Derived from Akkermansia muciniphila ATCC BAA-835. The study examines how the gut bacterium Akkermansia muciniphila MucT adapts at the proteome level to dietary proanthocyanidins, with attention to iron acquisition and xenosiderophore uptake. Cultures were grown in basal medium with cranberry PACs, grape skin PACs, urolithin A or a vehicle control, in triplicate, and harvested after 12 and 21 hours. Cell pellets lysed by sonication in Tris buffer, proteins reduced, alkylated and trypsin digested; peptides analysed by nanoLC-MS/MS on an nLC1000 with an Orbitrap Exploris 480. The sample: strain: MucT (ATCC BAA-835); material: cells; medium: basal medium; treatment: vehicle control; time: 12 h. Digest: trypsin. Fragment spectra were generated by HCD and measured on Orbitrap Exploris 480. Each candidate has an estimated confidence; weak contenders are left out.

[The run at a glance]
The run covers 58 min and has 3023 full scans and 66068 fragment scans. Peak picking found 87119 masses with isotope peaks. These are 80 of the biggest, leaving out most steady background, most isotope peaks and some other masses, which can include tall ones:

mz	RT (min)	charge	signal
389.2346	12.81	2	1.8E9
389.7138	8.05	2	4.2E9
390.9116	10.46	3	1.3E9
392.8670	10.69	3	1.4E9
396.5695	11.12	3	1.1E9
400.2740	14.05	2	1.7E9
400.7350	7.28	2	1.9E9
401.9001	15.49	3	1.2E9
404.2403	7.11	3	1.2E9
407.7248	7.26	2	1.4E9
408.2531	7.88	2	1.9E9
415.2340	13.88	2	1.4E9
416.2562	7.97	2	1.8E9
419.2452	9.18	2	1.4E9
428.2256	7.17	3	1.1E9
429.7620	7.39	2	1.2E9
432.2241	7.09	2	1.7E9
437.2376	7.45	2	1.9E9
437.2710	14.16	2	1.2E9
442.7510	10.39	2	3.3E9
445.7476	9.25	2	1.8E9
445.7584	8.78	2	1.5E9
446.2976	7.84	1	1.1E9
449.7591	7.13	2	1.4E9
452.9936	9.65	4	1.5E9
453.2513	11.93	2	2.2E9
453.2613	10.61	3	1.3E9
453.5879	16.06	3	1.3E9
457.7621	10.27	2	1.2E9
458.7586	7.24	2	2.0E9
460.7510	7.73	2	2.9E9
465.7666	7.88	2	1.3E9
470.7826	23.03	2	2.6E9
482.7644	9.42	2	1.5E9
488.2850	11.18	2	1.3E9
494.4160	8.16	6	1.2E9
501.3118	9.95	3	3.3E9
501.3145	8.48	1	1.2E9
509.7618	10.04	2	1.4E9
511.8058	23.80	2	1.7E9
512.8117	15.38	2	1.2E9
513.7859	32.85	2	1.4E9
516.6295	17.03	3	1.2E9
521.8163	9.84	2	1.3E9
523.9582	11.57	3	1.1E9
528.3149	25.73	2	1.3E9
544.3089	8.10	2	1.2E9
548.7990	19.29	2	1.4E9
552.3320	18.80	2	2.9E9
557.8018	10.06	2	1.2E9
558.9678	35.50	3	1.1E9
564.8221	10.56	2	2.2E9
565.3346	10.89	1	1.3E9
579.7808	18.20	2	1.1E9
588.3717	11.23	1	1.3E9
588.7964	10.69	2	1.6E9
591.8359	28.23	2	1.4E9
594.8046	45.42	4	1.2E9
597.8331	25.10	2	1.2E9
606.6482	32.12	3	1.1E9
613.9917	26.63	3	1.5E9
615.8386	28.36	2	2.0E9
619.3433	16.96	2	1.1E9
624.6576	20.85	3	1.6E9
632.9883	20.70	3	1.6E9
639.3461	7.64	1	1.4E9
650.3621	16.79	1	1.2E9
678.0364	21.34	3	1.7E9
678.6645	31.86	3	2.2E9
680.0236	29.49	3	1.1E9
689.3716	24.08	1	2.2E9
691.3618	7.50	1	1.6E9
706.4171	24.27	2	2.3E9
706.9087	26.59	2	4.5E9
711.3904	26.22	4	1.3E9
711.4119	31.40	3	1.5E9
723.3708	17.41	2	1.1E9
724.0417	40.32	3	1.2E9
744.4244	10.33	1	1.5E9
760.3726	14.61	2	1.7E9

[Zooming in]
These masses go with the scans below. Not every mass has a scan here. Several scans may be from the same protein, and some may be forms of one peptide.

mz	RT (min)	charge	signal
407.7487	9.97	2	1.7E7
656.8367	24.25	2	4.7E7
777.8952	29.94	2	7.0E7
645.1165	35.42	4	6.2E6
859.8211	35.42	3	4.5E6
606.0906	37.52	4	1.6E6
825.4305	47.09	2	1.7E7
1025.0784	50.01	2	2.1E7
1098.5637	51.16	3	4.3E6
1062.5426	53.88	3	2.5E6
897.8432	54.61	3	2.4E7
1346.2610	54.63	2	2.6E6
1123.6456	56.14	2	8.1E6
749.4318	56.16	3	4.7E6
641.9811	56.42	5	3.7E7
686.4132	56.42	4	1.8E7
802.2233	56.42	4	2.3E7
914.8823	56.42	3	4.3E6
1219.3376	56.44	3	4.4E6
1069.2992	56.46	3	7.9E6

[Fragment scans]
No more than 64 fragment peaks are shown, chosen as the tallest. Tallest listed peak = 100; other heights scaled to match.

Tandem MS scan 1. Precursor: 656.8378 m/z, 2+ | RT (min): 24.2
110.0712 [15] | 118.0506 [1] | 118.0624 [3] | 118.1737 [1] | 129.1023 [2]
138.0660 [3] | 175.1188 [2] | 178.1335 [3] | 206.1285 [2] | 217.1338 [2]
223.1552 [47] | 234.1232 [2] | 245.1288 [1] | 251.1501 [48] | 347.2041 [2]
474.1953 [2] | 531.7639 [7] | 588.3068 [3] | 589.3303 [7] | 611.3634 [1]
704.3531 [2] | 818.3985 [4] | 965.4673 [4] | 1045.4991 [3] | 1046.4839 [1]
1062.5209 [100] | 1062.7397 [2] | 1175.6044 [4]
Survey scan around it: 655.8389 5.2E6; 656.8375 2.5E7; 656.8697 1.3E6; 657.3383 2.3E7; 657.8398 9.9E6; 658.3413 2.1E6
Sequence: HLPFNDLETAR
Reliability: confident
From: Acetylornithine and succinylornithine aminotransferase (Amuc_0872, B2UQH0)
Peak annotations: 110.0712 imm(H), 175.1188 y1, 217.1338 internal-PF-CO, 223.1552 a2, 245.1288 internal-PF, 251.1501 b2, 347.2041 y3, 474.1953 internal-PFND, 531.7639 y9²⁺, 588.3068 y10²⁺, 589.3303 y5, 704.3531 y6, 818.3985 y7, 965.4673 y8, 1045.4991 y9-NH3, 1062.5209 y9, 1175.6044 y10

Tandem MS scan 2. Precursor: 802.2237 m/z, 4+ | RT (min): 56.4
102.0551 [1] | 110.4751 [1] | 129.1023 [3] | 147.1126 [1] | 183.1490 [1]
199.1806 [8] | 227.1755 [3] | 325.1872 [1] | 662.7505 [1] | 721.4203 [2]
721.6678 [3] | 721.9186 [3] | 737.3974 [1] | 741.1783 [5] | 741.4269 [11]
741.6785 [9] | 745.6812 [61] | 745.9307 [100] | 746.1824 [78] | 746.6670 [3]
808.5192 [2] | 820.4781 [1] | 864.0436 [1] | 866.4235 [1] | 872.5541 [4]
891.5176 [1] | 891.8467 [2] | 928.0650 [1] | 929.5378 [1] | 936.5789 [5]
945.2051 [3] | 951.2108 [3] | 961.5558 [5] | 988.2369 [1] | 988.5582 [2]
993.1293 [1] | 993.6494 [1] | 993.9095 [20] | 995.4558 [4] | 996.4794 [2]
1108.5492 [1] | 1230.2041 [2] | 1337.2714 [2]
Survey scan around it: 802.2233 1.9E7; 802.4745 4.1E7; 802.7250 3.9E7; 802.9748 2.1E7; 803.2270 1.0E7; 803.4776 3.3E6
Sequence: LLPPLNVSEEEIQQALAIIRRVLKTYAK
Reliability: fairly confident
From: Acetylornithine and succinylornithine aminotransferase (Amuc_0872, B2UQH0)
Peak annotations: 102.0551 imm(E), 129.1023 y1-H2O, 147.1126 y1, 199.1806 a2, 227.1755 b2, 721.4203 y25⁴⁺, 721.6678 y25⁴⁺+i, 721.9186 y25⁴⁺+2i, 745.6812 y26⁴⁺, 745.9307 y26⁴⁺+i, 746.1824 y26⁴⁺+2i, 808.5192 y14²⁺, 820.4781 y21³⁺, 864.0436 y15-NH3²⁺, 872.5541 y15²⁺, 891.5176 y23³⁺, 891.8467 y23³⁺+i, 928.0650 y16-NH3²⁺, 936.5789 y16²⁺, 961.5558 y25³⁺, 993.1293 y17²⁺, 993.9095 y26³⁺, 1230.2041 y21²⁺

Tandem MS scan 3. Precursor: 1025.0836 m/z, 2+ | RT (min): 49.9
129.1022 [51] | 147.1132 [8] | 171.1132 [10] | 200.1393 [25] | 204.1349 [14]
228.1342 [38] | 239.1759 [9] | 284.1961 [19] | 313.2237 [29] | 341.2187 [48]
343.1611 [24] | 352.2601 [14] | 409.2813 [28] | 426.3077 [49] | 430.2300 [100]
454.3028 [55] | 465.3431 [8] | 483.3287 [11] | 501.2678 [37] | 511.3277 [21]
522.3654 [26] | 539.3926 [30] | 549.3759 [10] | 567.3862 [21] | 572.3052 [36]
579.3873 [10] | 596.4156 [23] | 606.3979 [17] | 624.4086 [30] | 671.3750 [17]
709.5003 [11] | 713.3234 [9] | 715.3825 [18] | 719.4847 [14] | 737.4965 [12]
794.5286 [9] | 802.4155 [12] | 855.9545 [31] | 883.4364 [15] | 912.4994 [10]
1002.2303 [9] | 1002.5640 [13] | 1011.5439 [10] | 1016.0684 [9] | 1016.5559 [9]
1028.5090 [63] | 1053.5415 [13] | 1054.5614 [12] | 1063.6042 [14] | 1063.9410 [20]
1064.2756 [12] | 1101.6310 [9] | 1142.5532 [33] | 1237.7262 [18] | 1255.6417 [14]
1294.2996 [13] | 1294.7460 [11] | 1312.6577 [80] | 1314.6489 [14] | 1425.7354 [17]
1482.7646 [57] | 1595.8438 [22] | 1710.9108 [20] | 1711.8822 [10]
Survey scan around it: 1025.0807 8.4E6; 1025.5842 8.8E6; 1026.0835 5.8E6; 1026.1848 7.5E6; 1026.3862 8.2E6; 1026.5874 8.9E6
Sequence: GLGLLLGIGLNPEMVAAPEGK
Reliability: fairly confident
From: Acetylornithine and succinylornithine aminotransferase (Amuc_0872, B2UQH0)
Peak annotations: 129.1022 y1-H2O, 147.1132 y1, 171.1132 b2, 200.1393 a3, 204.1349 y2, 228.1342 b3, 284.1961 internal-LGL, 313.2237 a4, 341.2187 b4, 426.3077 a5, 430.2300 y4, 454.3028 b5, 501.2678 y5, 539.3926 a6, 549.3759 b6-H2O, 567.3862 b6, 572.3052 y6, 596.4156 a7, 606.3979 b7-H2O, 624.4086 b7, 671.3750 y7, 709.5003 a8, 719.4847 b8-H2O, 737.4965 b8, 802.4155 y8, 1016.0684 precursor-H2O²⁺, 1016.5559 precursor-NH3²⁺, 1028.5090 y10, 1142.5532 y11, 1255.6417 y12, 1312.6577 y13, 1425.7354 y14, 1482.7646 y15, 1595.8438 y16

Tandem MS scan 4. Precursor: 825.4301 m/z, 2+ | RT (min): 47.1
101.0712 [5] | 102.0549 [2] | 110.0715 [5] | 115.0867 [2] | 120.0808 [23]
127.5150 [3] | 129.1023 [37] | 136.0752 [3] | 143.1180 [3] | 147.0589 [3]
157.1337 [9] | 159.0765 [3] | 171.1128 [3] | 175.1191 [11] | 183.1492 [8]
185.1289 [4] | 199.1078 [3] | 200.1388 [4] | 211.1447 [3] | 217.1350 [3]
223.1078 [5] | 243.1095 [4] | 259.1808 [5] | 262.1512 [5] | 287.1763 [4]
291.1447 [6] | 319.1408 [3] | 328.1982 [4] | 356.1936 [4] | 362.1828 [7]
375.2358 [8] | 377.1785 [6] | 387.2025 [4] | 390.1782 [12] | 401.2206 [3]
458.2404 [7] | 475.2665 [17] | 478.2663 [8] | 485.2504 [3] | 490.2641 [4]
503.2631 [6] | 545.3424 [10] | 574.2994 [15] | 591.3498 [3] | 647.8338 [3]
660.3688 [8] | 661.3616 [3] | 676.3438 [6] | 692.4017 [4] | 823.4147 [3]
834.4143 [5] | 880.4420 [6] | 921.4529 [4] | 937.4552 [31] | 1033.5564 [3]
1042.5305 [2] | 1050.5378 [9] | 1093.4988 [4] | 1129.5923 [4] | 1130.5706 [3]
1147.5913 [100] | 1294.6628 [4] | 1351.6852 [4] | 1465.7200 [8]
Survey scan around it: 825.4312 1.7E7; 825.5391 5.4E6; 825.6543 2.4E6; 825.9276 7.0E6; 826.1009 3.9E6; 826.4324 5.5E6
Sequence: ALGGGFPIGGFWISDR
Reliability: confident
From: Acetylornithine and succinylornithine aminotransferase (Amuc_0872, B2UQH0)
Peak annotations: 120.0808 imm(F), 143.1180 internal-LG-CO, 157.1337 a2, 171.1128 internal-LG, 175.1191 y1, 183.1492 internal-PI-CO, 185.1289 b2, 211.1447 internal-PI, 319.1408 internal-GGGF, 328.1982 a5, 356.1936 b5, 377.1785 y3, 387.2025 internal-WIS, 475.2665 a6, 485.2504 b6-H2O, 490.2641 y4, 503.2631 b6, 574.2994 y10²⁺, 647.8338 y11²⁺, 676.3438 y5, 823.4147 y6, 937.4552 y8, 1050.5378 y9, 1130.5706 y10-NH3, 1147.5913 y10, 1294.6628 y11, 1351.6852 y12, 1465.7200 y14

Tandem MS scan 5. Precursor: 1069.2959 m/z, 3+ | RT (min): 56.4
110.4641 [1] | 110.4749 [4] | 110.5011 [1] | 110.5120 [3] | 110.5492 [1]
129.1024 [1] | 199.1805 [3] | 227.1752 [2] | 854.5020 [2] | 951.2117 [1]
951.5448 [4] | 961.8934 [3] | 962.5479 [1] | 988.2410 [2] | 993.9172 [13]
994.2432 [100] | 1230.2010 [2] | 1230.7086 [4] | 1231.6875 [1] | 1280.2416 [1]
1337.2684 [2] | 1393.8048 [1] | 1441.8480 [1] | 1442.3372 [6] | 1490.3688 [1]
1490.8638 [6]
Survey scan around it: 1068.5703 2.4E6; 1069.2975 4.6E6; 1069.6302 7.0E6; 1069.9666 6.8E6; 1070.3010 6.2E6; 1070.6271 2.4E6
Sequence: LLPPLNVSEEEIQQALAIIRRVLKTYAK
Reliability: tentative
From: Acetylornithine and succinylornithine aminotransferase (Amuc_0872, B2UQH0), if the peptide is right
Peak annotations: 129.1024 y1-H2O, 199.1805 a2, 227.1752 b2, 1230.2010 y21²⁺, 1230.7086 y21²⁺+i, 1441.8480 y25²⁺, 1490.3688 y26²⁺

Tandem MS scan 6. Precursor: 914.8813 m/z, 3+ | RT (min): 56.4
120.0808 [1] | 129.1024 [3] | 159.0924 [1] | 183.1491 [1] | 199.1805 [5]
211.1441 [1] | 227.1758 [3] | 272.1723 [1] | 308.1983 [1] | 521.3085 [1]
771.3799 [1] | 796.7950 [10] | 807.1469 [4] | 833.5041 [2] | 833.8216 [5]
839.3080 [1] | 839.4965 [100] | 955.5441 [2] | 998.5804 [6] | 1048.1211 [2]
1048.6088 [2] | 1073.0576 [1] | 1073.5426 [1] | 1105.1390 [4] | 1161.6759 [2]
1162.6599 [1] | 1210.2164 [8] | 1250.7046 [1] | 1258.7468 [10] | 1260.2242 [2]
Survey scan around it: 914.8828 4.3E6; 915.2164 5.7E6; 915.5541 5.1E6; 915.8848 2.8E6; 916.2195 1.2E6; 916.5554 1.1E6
Compared with scan 2, this peptide measures about 463.24 Da lighter. Recurring here: scan 2's b2. Shifted by that mass, divided by the ion's charge: that scan's y21²⁺ to 998.5804 (y17²⁺ here), y26³⁺ to 839.4965 (y22³⁺ here).
Sequence: LLPPLNVSEEEIQQALAIIRRVLK
Reliability: fairly confident
From: Acetylornithine and succinylornithine aminotransferase (Amuc_0872, B2UQH0)
Peak annotations: 129.1024 y1-H2O, 199.1805 a2, 227.1758 b2, 308.1983 internal-LPP, 521.3085 internal-PPLNV, 839.4965 y22³⁺, 998.5804 y17²⁺, 1048.1211 y18²⁺, 1105.1390 y19²⁺, 1161.6759 y20²⁺, 1210.2164 y21²⁺, 1258.7468 y22²⁺

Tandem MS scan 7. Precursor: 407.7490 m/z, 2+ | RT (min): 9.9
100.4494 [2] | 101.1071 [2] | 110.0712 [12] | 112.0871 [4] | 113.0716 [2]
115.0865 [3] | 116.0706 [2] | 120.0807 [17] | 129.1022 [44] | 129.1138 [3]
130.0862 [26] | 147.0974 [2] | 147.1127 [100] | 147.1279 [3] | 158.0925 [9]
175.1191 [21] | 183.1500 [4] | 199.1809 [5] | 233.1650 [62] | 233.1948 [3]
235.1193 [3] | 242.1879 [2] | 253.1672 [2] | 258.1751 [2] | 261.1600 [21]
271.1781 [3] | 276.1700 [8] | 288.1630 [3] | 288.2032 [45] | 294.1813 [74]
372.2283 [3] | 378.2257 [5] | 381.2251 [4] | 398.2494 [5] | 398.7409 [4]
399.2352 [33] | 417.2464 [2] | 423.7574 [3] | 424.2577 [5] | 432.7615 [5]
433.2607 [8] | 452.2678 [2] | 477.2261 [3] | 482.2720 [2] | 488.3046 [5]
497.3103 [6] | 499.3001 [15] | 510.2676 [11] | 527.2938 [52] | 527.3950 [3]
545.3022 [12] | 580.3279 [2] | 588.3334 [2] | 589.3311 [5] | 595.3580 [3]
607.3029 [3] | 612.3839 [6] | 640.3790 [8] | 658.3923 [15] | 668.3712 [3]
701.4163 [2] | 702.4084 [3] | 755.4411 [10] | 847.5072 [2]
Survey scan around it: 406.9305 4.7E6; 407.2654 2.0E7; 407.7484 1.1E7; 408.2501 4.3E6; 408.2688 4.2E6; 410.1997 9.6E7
Sequence: RLGAEIR
Reliability: leaning
From: Acetylornithine and succinylornithine aminotransferase (Amuc_0872, B2UQH0), if the peptide is right
Peak annotations: 112.0871 imm(R-NH3), 129.1138 a1, 158.0925 y1-NH3, 175.1191 y1, 253.1672 b2-NH3, 271.1781 y2-NH3, 288.2032 y2, 381.2251 b4-NH3, 398.2494 b4, 398.7409 precursor-H2O²⁺, 399.2352 precursor-NH3²⁺, 417.2464 y3, 499.3001 a5, 510.2676 b5-NH3, 527.2938 b5, 545.3022 y5, 612.3839 a6, 640.3790 b6, 658.3923 y6

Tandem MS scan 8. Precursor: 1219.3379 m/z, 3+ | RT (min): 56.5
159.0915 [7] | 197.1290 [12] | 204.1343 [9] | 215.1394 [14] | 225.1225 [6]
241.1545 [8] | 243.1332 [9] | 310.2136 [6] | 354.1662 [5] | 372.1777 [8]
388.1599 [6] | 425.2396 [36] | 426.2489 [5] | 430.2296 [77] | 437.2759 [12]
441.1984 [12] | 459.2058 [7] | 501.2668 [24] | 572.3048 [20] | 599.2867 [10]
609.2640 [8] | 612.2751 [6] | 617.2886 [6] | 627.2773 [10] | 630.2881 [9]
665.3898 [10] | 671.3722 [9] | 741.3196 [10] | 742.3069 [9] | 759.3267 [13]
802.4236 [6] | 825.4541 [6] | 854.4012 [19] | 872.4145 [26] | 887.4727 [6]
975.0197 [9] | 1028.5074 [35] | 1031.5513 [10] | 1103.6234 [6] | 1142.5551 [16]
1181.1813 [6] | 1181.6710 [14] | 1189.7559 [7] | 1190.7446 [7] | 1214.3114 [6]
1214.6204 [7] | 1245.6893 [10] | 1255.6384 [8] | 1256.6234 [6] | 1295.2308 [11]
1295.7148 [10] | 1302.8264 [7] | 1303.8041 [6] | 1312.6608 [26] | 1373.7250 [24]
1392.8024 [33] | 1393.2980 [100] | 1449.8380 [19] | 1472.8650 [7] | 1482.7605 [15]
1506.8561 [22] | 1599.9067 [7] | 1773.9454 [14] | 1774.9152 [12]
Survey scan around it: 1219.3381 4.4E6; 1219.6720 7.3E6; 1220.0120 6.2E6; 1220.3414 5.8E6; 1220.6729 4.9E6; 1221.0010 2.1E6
Relative to scan 3, the neutral mass is about 1606.84 Da heavier. Recurring here: that scan's y6, y7, y8, y10, y11, y12, y13 and y15.
Sequence: EIESWNLPVVQGVRGLGLLLGIGLNPEMVAAPEGK
Reliability: confident
From: Acetylornithine and succinylornithine aminotransferase (Amuc_0872, B2UQH0)
Peak annotations: 159.0915 imm(W), 197.1290 internal-PV, 204.1343 y2, 215.1394 a2, 225.1225 b2-H2O, 243.1332 b2, 310.2136 internal-LPV, 354.1662 b3-H2O, 372.1777 b3, 388.1599 internal-SWN, 430.2296 y4, 441.1984 b4-H2O, 459.2058 b4, 501.2668 y5, 572.3048 y6, 599.2867 internal-PEMVAA, 627.2773 b5-H2O, 671.3722 y7, 741.3196 b6-H2O, 742.3069 b6-NH3, 759.3267 b6, 802.4236 y8, 854.4012 b7-H2O, 872.4145 b7, 1028.5074 y10, 1142.5551 y11, 1181.1813 y24²⁺, 1255.6384 y12, 1312.6608 y13, 1392.8024 y28²⁺, 1393.2980 y28²⁺+i, 1482.7605 y15

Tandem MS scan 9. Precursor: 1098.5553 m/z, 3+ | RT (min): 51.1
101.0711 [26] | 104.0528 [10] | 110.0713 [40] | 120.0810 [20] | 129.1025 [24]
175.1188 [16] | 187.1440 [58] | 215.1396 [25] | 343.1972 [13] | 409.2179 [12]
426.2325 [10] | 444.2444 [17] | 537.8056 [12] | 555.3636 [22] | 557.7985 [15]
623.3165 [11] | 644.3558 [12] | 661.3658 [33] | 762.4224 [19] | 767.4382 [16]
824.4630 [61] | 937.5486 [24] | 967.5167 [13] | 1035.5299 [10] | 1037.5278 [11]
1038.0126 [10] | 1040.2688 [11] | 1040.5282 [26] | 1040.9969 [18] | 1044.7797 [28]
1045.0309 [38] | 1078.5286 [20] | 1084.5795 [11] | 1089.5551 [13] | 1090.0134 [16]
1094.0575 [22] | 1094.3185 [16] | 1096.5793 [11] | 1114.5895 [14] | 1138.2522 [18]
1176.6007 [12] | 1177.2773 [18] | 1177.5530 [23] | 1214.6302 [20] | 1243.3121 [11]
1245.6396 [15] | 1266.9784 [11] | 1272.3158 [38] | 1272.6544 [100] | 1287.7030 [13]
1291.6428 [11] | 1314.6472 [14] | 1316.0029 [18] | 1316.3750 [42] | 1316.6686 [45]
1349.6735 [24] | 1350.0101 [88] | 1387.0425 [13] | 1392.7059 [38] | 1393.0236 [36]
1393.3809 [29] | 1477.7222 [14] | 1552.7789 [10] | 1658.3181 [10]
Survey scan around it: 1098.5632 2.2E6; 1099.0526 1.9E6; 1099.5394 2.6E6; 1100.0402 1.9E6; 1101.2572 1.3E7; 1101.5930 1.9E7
Sequence: EAIRPETVAFMLETVQGEGGVNCVTPEFLR at M+1
Reliability: fairly confident
From: Acetylornithine and succinylornithine aminotransferase (Amuc_0872, B2UQH0)
Peak annotations: 101.0711 imm(Q), 104.0528 imm(M), 120.0810 imm(F), 175.1188 y1, 557.7985 b10²⁺, 623.3165 b11²⁺, 661.3658 y5, 762.4224 y6, 967.5167 b9, 1078.5286 y9, 1090.0134 y20²⁺, 1096.5793 b10-H2O, 1114.5895 b10, 1245.6396 b11, 1291.6428 y12, 1477.7222 y14

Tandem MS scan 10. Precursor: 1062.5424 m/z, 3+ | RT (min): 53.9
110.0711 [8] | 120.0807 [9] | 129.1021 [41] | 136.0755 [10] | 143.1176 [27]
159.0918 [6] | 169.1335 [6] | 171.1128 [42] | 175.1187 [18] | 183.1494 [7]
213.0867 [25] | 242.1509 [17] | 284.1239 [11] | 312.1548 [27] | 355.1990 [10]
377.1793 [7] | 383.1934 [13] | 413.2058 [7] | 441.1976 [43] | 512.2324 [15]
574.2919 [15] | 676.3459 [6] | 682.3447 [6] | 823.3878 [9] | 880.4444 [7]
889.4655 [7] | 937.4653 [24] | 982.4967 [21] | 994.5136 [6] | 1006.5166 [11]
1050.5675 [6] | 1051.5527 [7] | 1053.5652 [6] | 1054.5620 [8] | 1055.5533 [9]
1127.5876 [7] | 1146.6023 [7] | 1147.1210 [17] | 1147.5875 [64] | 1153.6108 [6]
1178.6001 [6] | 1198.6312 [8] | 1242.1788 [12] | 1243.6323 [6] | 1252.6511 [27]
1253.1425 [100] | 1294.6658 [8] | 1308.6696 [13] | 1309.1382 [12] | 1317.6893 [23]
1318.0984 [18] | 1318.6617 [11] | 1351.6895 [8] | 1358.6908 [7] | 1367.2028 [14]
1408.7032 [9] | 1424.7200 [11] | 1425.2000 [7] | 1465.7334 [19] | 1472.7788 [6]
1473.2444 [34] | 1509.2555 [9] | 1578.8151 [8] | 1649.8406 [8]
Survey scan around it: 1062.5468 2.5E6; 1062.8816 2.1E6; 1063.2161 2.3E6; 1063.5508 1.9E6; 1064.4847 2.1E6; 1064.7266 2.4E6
Against scan 4, this peptide measures about 1535.76 Da heavier. Shared peaks include that scan's y3, y5, y8, y10, y10²⁺, y11, y12 and y14.
Sequence: AVAPDVEPDGISWAKALGGGFPIGGFWISDR
Reliability: confident
From: Acetylornithine and succinylornithine aminotransferase (Amuc_0872, B2UQH0)
Peak annotations: 120.0807 imm(F), 143.1176 a2, 159.0918 imm(W), 171.1128 b2, 175.1187 y1, 242.1509 b3, 284.1239 internal-APD, 312.1548 internal-PDV, 377.1793 y3, 383.1934 internal-VAPD, 441.1976 internal-PDVE, 574.2919 y10²⁺, 676.3459 y5, 682.3447 b7, 880.4444 y7, 889.4655 b18²⁺, 937.4653 y8, 1146.6023 y22²⁺, 1147.5875 y10, 1153.6108 b24²⁺, 1243.6323 y24-H2O²⁺, 1252.6511 y24²⁺, 1294.6658 y11, 1308.6696 y25-NH3²⁺, 1351.6895 y12, 1408.7032 y13, 1465.7334 y14, 1578.8151 y15, 1649.8406 y16

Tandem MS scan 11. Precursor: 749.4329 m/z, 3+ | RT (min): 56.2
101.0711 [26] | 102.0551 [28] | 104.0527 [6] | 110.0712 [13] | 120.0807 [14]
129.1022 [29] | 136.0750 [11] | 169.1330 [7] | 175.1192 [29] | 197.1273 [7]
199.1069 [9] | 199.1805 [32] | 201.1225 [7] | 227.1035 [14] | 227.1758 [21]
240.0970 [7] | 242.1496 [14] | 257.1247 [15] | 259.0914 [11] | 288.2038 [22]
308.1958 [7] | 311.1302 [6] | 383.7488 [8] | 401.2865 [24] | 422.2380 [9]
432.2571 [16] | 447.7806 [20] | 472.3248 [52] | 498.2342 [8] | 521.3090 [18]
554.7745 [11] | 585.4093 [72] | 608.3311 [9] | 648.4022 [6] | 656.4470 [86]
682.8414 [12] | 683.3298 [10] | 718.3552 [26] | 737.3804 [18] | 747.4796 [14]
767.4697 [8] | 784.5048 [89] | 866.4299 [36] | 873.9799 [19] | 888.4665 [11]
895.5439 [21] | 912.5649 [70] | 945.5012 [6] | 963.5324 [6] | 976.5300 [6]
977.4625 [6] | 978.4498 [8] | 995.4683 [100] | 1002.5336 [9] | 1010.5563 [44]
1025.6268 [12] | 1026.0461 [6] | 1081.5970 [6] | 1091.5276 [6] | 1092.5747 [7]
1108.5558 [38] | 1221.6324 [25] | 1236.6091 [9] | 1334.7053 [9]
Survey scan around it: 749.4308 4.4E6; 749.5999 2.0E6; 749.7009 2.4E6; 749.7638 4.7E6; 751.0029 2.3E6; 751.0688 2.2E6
Sequence: LLPPLNVSEEEIQQALAIIR
Reliability: confident
From: Acetylornithine and succinylornithine aminotransferase (Amuc_0872, B2UQH0)
Peak annotations: 101.0711 imm(Q), 102.0551 imm(E), 175.1192 y1, 199.1805 a2, 227.1758 b2, 242.1496 internal-IQ, 257.1247 internal-QQ, 259.0914 internal-EE, 288.2038 y2, 308.1958 internal-LPP, 401.2865 y3, 422.2380 internal-PPLN, 472.3248 y4, 521.3090 internal-PPLNV, 585.4093 y5, 648.4022 b6, 656.4470 y6, 747.4796 b7, 767.4697 y7-NH3, 784.5048 y7, 895.5439 y8-NH3, 912.5649 y8, 1010.5563 y18²⁺, 1221.6324 b11, 1334.7053 b12

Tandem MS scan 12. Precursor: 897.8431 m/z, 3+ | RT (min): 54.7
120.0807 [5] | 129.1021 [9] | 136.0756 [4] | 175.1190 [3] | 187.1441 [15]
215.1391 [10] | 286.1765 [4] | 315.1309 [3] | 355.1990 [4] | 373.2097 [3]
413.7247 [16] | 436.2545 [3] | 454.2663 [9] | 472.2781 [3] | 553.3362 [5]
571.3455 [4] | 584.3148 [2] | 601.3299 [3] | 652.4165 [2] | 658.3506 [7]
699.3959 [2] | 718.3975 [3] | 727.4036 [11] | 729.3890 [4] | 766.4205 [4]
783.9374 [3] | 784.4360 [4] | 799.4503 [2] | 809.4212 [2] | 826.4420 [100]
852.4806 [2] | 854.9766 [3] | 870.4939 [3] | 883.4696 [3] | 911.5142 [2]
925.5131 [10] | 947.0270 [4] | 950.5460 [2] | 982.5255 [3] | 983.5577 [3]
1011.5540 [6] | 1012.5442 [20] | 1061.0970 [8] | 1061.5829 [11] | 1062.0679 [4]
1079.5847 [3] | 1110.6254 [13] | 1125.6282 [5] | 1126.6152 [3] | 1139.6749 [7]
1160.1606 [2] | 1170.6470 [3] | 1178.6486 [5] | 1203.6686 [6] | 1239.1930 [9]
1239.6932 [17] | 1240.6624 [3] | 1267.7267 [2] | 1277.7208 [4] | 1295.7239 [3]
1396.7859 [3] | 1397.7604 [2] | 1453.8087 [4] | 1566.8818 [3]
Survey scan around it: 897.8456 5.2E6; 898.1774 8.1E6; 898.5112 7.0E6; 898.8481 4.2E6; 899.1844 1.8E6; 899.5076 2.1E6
Sequence: TIASVVVEALRQEGLLSVPAGPETVR
Reliability: confident
From: Acetylornithine and succinylornithine aminotransferase (Amuc_0872, B2UQH0)
Peak annotations: 175.1190 y1, 187.1441 a2, 215.1391 b2, 286.1765 b3, 315.1309 internal-QEG, 355.1990 b4-H2O, 373.2097 b4, 413.7247 y8²⁺, 454.2663 b5-H2O, 472.2781 b5, 553.3362 b6-H2O, 571.3455 b6, 584.3148 y5-NH3, 601.3299 y5, 658.3506 y6, 718.3975 b14-H2O²⁺, 727.4036 b14²⁺, 729.3890 y7, 783.9374 b15²⁺, 784.4360 b15²⁺+i, 799.4503 b8, 809.4212 y8-NH3, 826.4420 y8, 852.4806 b9-H2O, 854.9766 y16²⁺, 870.4939 b9, 911.5142 y17²⁺, 925.5131 y9, 947.0270 y18²⁺, 1011.5540 y19²⁺, 1012.5442 y10, 1061.0970 y20²⁺, 1110.6254 y21²⁺, 1125.6282 y11, 1139.6749 b11, 1160.1606 y22²⁺, 1203.6686 y23²⁺, 1239.1930 y24²⁺, 1239.6932 y24²⁺+i, 1267.7267 b12, 1277.7208 y13-H2O, 1295.7239 y13, 1396.7859 b13, 1453.8087 b14, 1566.8818 b15

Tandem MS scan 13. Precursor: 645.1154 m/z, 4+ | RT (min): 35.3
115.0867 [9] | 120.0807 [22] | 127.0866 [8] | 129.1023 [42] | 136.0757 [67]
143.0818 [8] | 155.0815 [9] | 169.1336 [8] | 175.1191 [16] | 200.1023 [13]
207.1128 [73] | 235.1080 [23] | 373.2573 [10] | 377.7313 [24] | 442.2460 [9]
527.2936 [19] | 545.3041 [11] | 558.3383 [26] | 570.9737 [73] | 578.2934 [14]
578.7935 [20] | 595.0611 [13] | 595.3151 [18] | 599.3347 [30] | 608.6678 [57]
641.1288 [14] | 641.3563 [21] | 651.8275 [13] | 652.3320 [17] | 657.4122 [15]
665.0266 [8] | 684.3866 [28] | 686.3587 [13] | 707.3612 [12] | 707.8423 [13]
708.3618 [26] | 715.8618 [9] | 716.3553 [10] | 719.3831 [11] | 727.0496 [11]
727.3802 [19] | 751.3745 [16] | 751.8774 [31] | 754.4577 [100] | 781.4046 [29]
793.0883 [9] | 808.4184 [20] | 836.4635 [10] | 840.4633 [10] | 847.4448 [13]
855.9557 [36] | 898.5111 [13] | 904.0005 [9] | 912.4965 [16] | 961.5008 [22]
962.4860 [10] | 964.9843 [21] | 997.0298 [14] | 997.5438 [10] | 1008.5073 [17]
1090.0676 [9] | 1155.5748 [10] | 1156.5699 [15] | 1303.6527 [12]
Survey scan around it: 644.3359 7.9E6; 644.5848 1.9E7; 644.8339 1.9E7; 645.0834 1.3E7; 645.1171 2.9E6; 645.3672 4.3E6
Sequence: RLGAEIRREIESWNLPVVQGVR
Reliability: fairly confident
From: Acetylornithine and succinylornithine aminotransferase (Amuc_0872, B2UQH0)
Peak annotations: 127.0866 b2-NH3²⁺, 175.1191 y1, 377.7313 y7²⁺, 442.2460 y4-NH3, 527.2936 b5, 558.3383 y5, 570.9737 b14³⁺, 608.6678 b15³⁺, 684.3866 y17³⁺, 754.4577 y7, 847.4448 b14-NH3²⁺, 855.9557 b14²⁺, 912.4965 b15²⁺
Likely interfering peptide: AYADVKGNAAIAQFFGDKYGDVVR, charge 4, m/z 644.58; its peaks: 235.1080 b2, 373.2573 y3, 545.3041 y5, 836.4635 y7, 1008.5073 y9, 1155.5748 y10

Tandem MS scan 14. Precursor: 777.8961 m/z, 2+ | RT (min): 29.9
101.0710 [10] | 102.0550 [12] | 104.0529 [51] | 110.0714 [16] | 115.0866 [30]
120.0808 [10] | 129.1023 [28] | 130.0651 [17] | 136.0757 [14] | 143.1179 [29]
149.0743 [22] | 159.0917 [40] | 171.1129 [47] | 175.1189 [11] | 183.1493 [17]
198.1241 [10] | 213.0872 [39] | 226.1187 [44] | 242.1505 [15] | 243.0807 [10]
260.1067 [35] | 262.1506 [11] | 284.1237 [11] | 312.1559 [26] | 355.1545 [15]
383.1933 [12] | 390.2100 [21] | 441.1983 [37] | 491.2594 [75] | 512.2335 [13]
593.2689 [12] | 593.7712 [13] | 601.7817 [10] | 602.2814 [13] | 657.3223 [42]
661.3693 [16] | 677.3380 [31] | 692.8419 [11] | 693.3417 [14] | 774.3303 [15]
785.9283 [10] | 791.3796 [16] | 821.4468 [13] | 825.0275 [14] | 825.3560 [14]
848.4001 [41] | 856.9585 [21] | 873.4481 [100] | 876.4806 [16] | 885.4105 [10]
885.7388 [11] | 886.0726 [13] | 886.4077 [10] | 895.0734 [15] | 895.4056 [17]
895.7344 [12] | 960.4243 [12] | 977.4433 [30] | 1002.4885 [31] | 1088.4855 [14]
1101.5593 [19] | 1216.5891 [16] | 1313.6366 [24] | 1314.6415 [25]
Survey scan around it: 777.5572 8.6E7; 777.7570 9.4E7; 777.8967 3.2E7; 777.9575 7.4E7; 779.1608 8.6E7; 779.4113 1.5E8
Sequence: AVAPDVEPDGISWAK
Reliability: confident
From: Acetylornithine and succinylornithine aminotransferase (Amuc_0872, B2UQH0)
Peak annotations: 102.0550 imm(E), 129.1023 y1-H2O, 143.1179 a2, 159.0917 imm(W), 171.1129 b2, 242.1505 b3, 284.1237 internal-APD, 312.1559 internal-PDV, 383.1933 internal-VAPD, 441.1983 internal-PDVE, 491.2594 y4, 657.3223 y12²⁺, 661.3693 y6, 692.8419 y13²⁺, 693.3417 y13²⁺+i, 873.4481 y8, 1002.4885 y9, 1101.5593 y10, 1216.5891 y11, 1313.6366 y12, 1314.6415 y12+i

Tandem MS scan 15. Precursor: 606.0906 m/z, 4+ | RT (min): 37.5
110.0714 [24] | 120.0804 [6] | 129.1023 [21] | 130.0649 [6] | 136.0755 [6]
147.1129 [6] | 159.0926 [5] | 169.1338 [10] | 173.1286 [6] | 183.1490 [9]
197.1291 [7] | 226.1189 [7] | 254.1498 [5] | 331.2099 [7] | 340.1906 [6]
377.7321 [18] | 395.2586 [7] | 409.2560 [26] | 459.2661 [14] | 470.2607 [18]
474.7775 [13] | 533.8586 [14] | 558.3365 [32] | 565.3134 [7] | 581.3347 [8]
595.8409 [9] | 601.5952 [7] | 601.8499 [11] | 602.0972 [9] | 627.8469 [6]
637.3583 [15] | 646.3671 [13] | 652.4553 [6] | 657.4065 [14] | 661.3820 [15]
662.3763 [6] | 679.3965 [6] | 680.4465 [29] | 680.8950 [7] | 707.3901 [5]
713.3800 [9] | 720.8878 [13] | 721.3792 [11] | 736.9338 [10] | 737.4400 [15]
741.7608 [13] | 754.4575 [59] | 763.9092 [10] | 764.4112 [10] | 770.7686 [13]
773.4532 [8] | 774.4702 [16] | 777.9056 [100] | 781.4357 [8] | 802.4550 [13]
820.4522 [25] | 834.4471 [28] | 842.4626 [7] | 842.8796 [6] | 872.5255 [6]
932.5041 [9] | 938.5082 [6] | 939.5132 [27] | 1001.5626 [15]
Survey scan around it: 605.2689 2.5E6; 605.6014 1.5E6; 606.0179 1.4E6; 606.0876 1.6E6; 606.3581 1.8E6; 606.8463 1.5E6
Relative to scan 13, the neutral mass is about 156.10 Da lighter. Recurring here: scan 13's y5, y7 and y7²⁺. Moved by the same mass, divided by the ion's charge: that scan's b14²⁺ to 777.9056 (b13²⁺ here), b15²⁺ to 834.4471 (b14²⁺ here).
Sequence: LGAEIRREIESWNLPVVQGVR
Reliability: fairly confident
From: Acetylornithine and succinylornithine aminotransferase (Amuc_0872, B2UQH0)
Peak annotations: 159.0926 imm(W), 331.2099 y3, 377.7321 y7²⁺, 459.2661 y4, 558.3365 y5, 601.5952 precursor-H2O⁴⁺, 601.8499 precursor-H2O⁴⁺+i, 602.0972 precursor-H2O⁴⁺+2i, 627.8469 b11²⁺, 657.4065 y6, 720.8878 b12²⁺, 737.4400 y7-NH3, 754.4575 y7, 777.9056 b13²⁺, 834.4471 b14²⁺, 932.5041 b16²⁺

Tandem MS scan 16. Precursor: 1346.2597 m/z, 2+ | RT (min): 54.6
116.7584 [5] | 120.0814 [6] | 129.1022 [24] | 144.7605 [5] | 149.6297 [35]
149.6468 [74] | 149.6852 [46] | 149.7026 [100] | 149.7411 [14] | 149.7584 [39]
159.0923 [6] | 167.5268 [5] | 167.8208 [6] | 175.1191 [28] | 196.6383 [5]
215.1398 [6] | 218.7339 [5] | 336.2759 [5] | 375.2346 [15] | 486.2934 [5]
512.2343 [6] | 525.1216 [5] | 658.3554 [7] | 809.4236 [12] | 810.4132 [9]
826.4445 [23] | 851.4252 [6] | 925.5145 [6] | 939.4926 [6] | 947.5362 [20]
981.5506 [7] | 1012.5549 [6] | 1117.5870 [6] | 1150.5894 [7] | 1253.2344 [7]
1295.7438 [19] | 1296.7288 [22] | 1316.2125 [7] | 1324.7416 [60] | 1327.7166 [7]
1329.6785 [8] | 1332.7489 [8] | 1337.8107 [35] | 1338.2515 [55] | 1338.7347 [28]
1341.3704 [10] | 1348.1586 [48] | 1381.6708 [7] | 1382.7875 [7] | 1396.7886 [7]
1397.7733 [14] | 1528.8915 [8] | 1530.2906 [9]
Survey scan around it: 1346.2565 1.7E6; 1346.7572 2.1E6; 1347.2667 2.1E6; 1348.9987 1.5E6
Same neutral mass as scan 12, in a different charge state and at about the same time. The peaks in common include that scan's b2, b13, y1, y6, y8, y9, y10 and y13.
Sequence: TIASVVVEALRQEGLLSVPAGPETVR
Reliability: fairly confident
From: Acetylornithine and succinylornithine aminotransferase (Amuc_0872, B2UQH0)
Peak annotations: 175.1191 y1, 215.1398 b2, 375.2346 y3, 658.3554 y6, 809.4236 y8-NH3, 826.4445 y8, 925.5145 y9, 1012.5549 y10, 1295.7438 y13, 1396.7886 b13

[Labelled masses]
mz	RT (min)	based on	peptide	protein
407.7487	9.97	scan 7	RLGAEIR (uncertain)	Acetylornithine and succinylornithine aminotransferase (B2UQH0), if the peptide is right
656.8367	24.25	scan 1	HLPFNDLETAR	Acetylornithine and succinylornithine aminotransferase (B2UQH0)
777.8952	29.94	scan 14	AVAPDVEPDGISWAK	Acetylornithine and succinylornithine aminotransferase (B2UQH0)
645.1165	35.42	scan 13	RLGAEIRREIESWNLPVVQGVR	Acetylornithine and succinylornithine aminotransferase (B2UQH0)
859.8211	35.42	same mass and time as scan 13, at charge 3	RLGAEIRREIESWNLPVVQGVR	Acetylornithine and succinylornithine aminotransferase (B2UQH0)
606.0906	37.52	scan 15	LGAEIRREIESWNLPVVQGVR	Acetylornithine and succinylornithine aminotransferase (B2UQH0)
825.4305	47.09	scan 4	ALGGGFPIGGFWISDR	Acetylornithine and succinylornithine aminotransferase (B2UQH0)
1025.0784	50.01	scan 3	GLGLLLGIGLNPEMVAAPEGK	Acetylornithine and succinylornithine aminotransferase (B2UQH0)
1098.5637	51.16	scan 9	EAIRPETVAFMLETVQGEGGVNCVTPEFLR at M+1	Acetylornithine and succinylornithine aminotransferase (B2UQH0)
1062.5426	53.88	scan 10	AVAPDVEPDGISWAKALGGGFPIGGFWISDR	Acetylornithine and succinylornithine aminotransferase (B2UQH0)
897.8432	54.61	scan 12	TIASVVVEALRQEGLLSVPAGPETVR	Acetylornithine and succinylornithine aminotransferase (B2UQH0)
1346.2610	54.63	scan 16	TIASVVVEALRQEGLLSVPAGPETVR	Acetylornithine and succinylornithine aminotransferase (B2UQH0)
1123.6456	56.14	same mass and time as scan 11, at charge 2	LLPPLNVSEEEIQQALAIIR	Acetylornithine and succinylornithine aminotransferase (B2UQH0)
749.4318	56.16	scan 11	LLPPLNVSEEEIQQALAIIR	Acetylornithine and succinylornithine aminotransferase (B2UQH0)
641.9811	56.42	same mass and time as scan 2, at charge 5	LLPPLNVSEEEIQQALAIIRRVLKTYAK	Acetylornithine and succinylornithine aminotransferase (B2UQH0)
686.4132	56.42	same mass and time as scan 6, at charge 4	LLPPLNVSEEEIQQALAIIRRVLK	Acetylornithine and succinylornithine aminotransferase (B2UQH0)
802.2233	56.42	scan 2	LLPPLNVSEEEIQQALAIIRRVLKTYAK	Acetylornithine and succinylornithine aminotransferase (B2UQH0)
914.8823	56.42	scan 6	LLPPLNVSEEEIQQALAIIRRVLK	Acetylornithine and succinylornithine aminotransferase (B2UQH0)
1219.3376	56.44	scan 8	EIESWNLPVVQGVRGLGLLLGIGLNPEMVAAPEGK	Acetylornithine and succinylornithine aminotransferase (B2UQH0)
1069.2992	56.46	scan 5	LLPPLNVSEEEIQQALAIIRRVLKTYAK (uncertain)	Acetylornithine and succinylornithine aminotransferase (B2UQH0), if the peptide is right

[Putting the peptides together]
- Scans 1, 2, 3, 4, 6, 8, 9, 10, 11, 12, 13, 14, 15 and 16: 13 peptides of Acetylornithine and succinylornithine aminotransferase (Amuc_0872, B2UQH0). These scans cover residues 169-209, 242-272 and 322-418 of its 418 residues. Scans 5 and 7 may belong here too.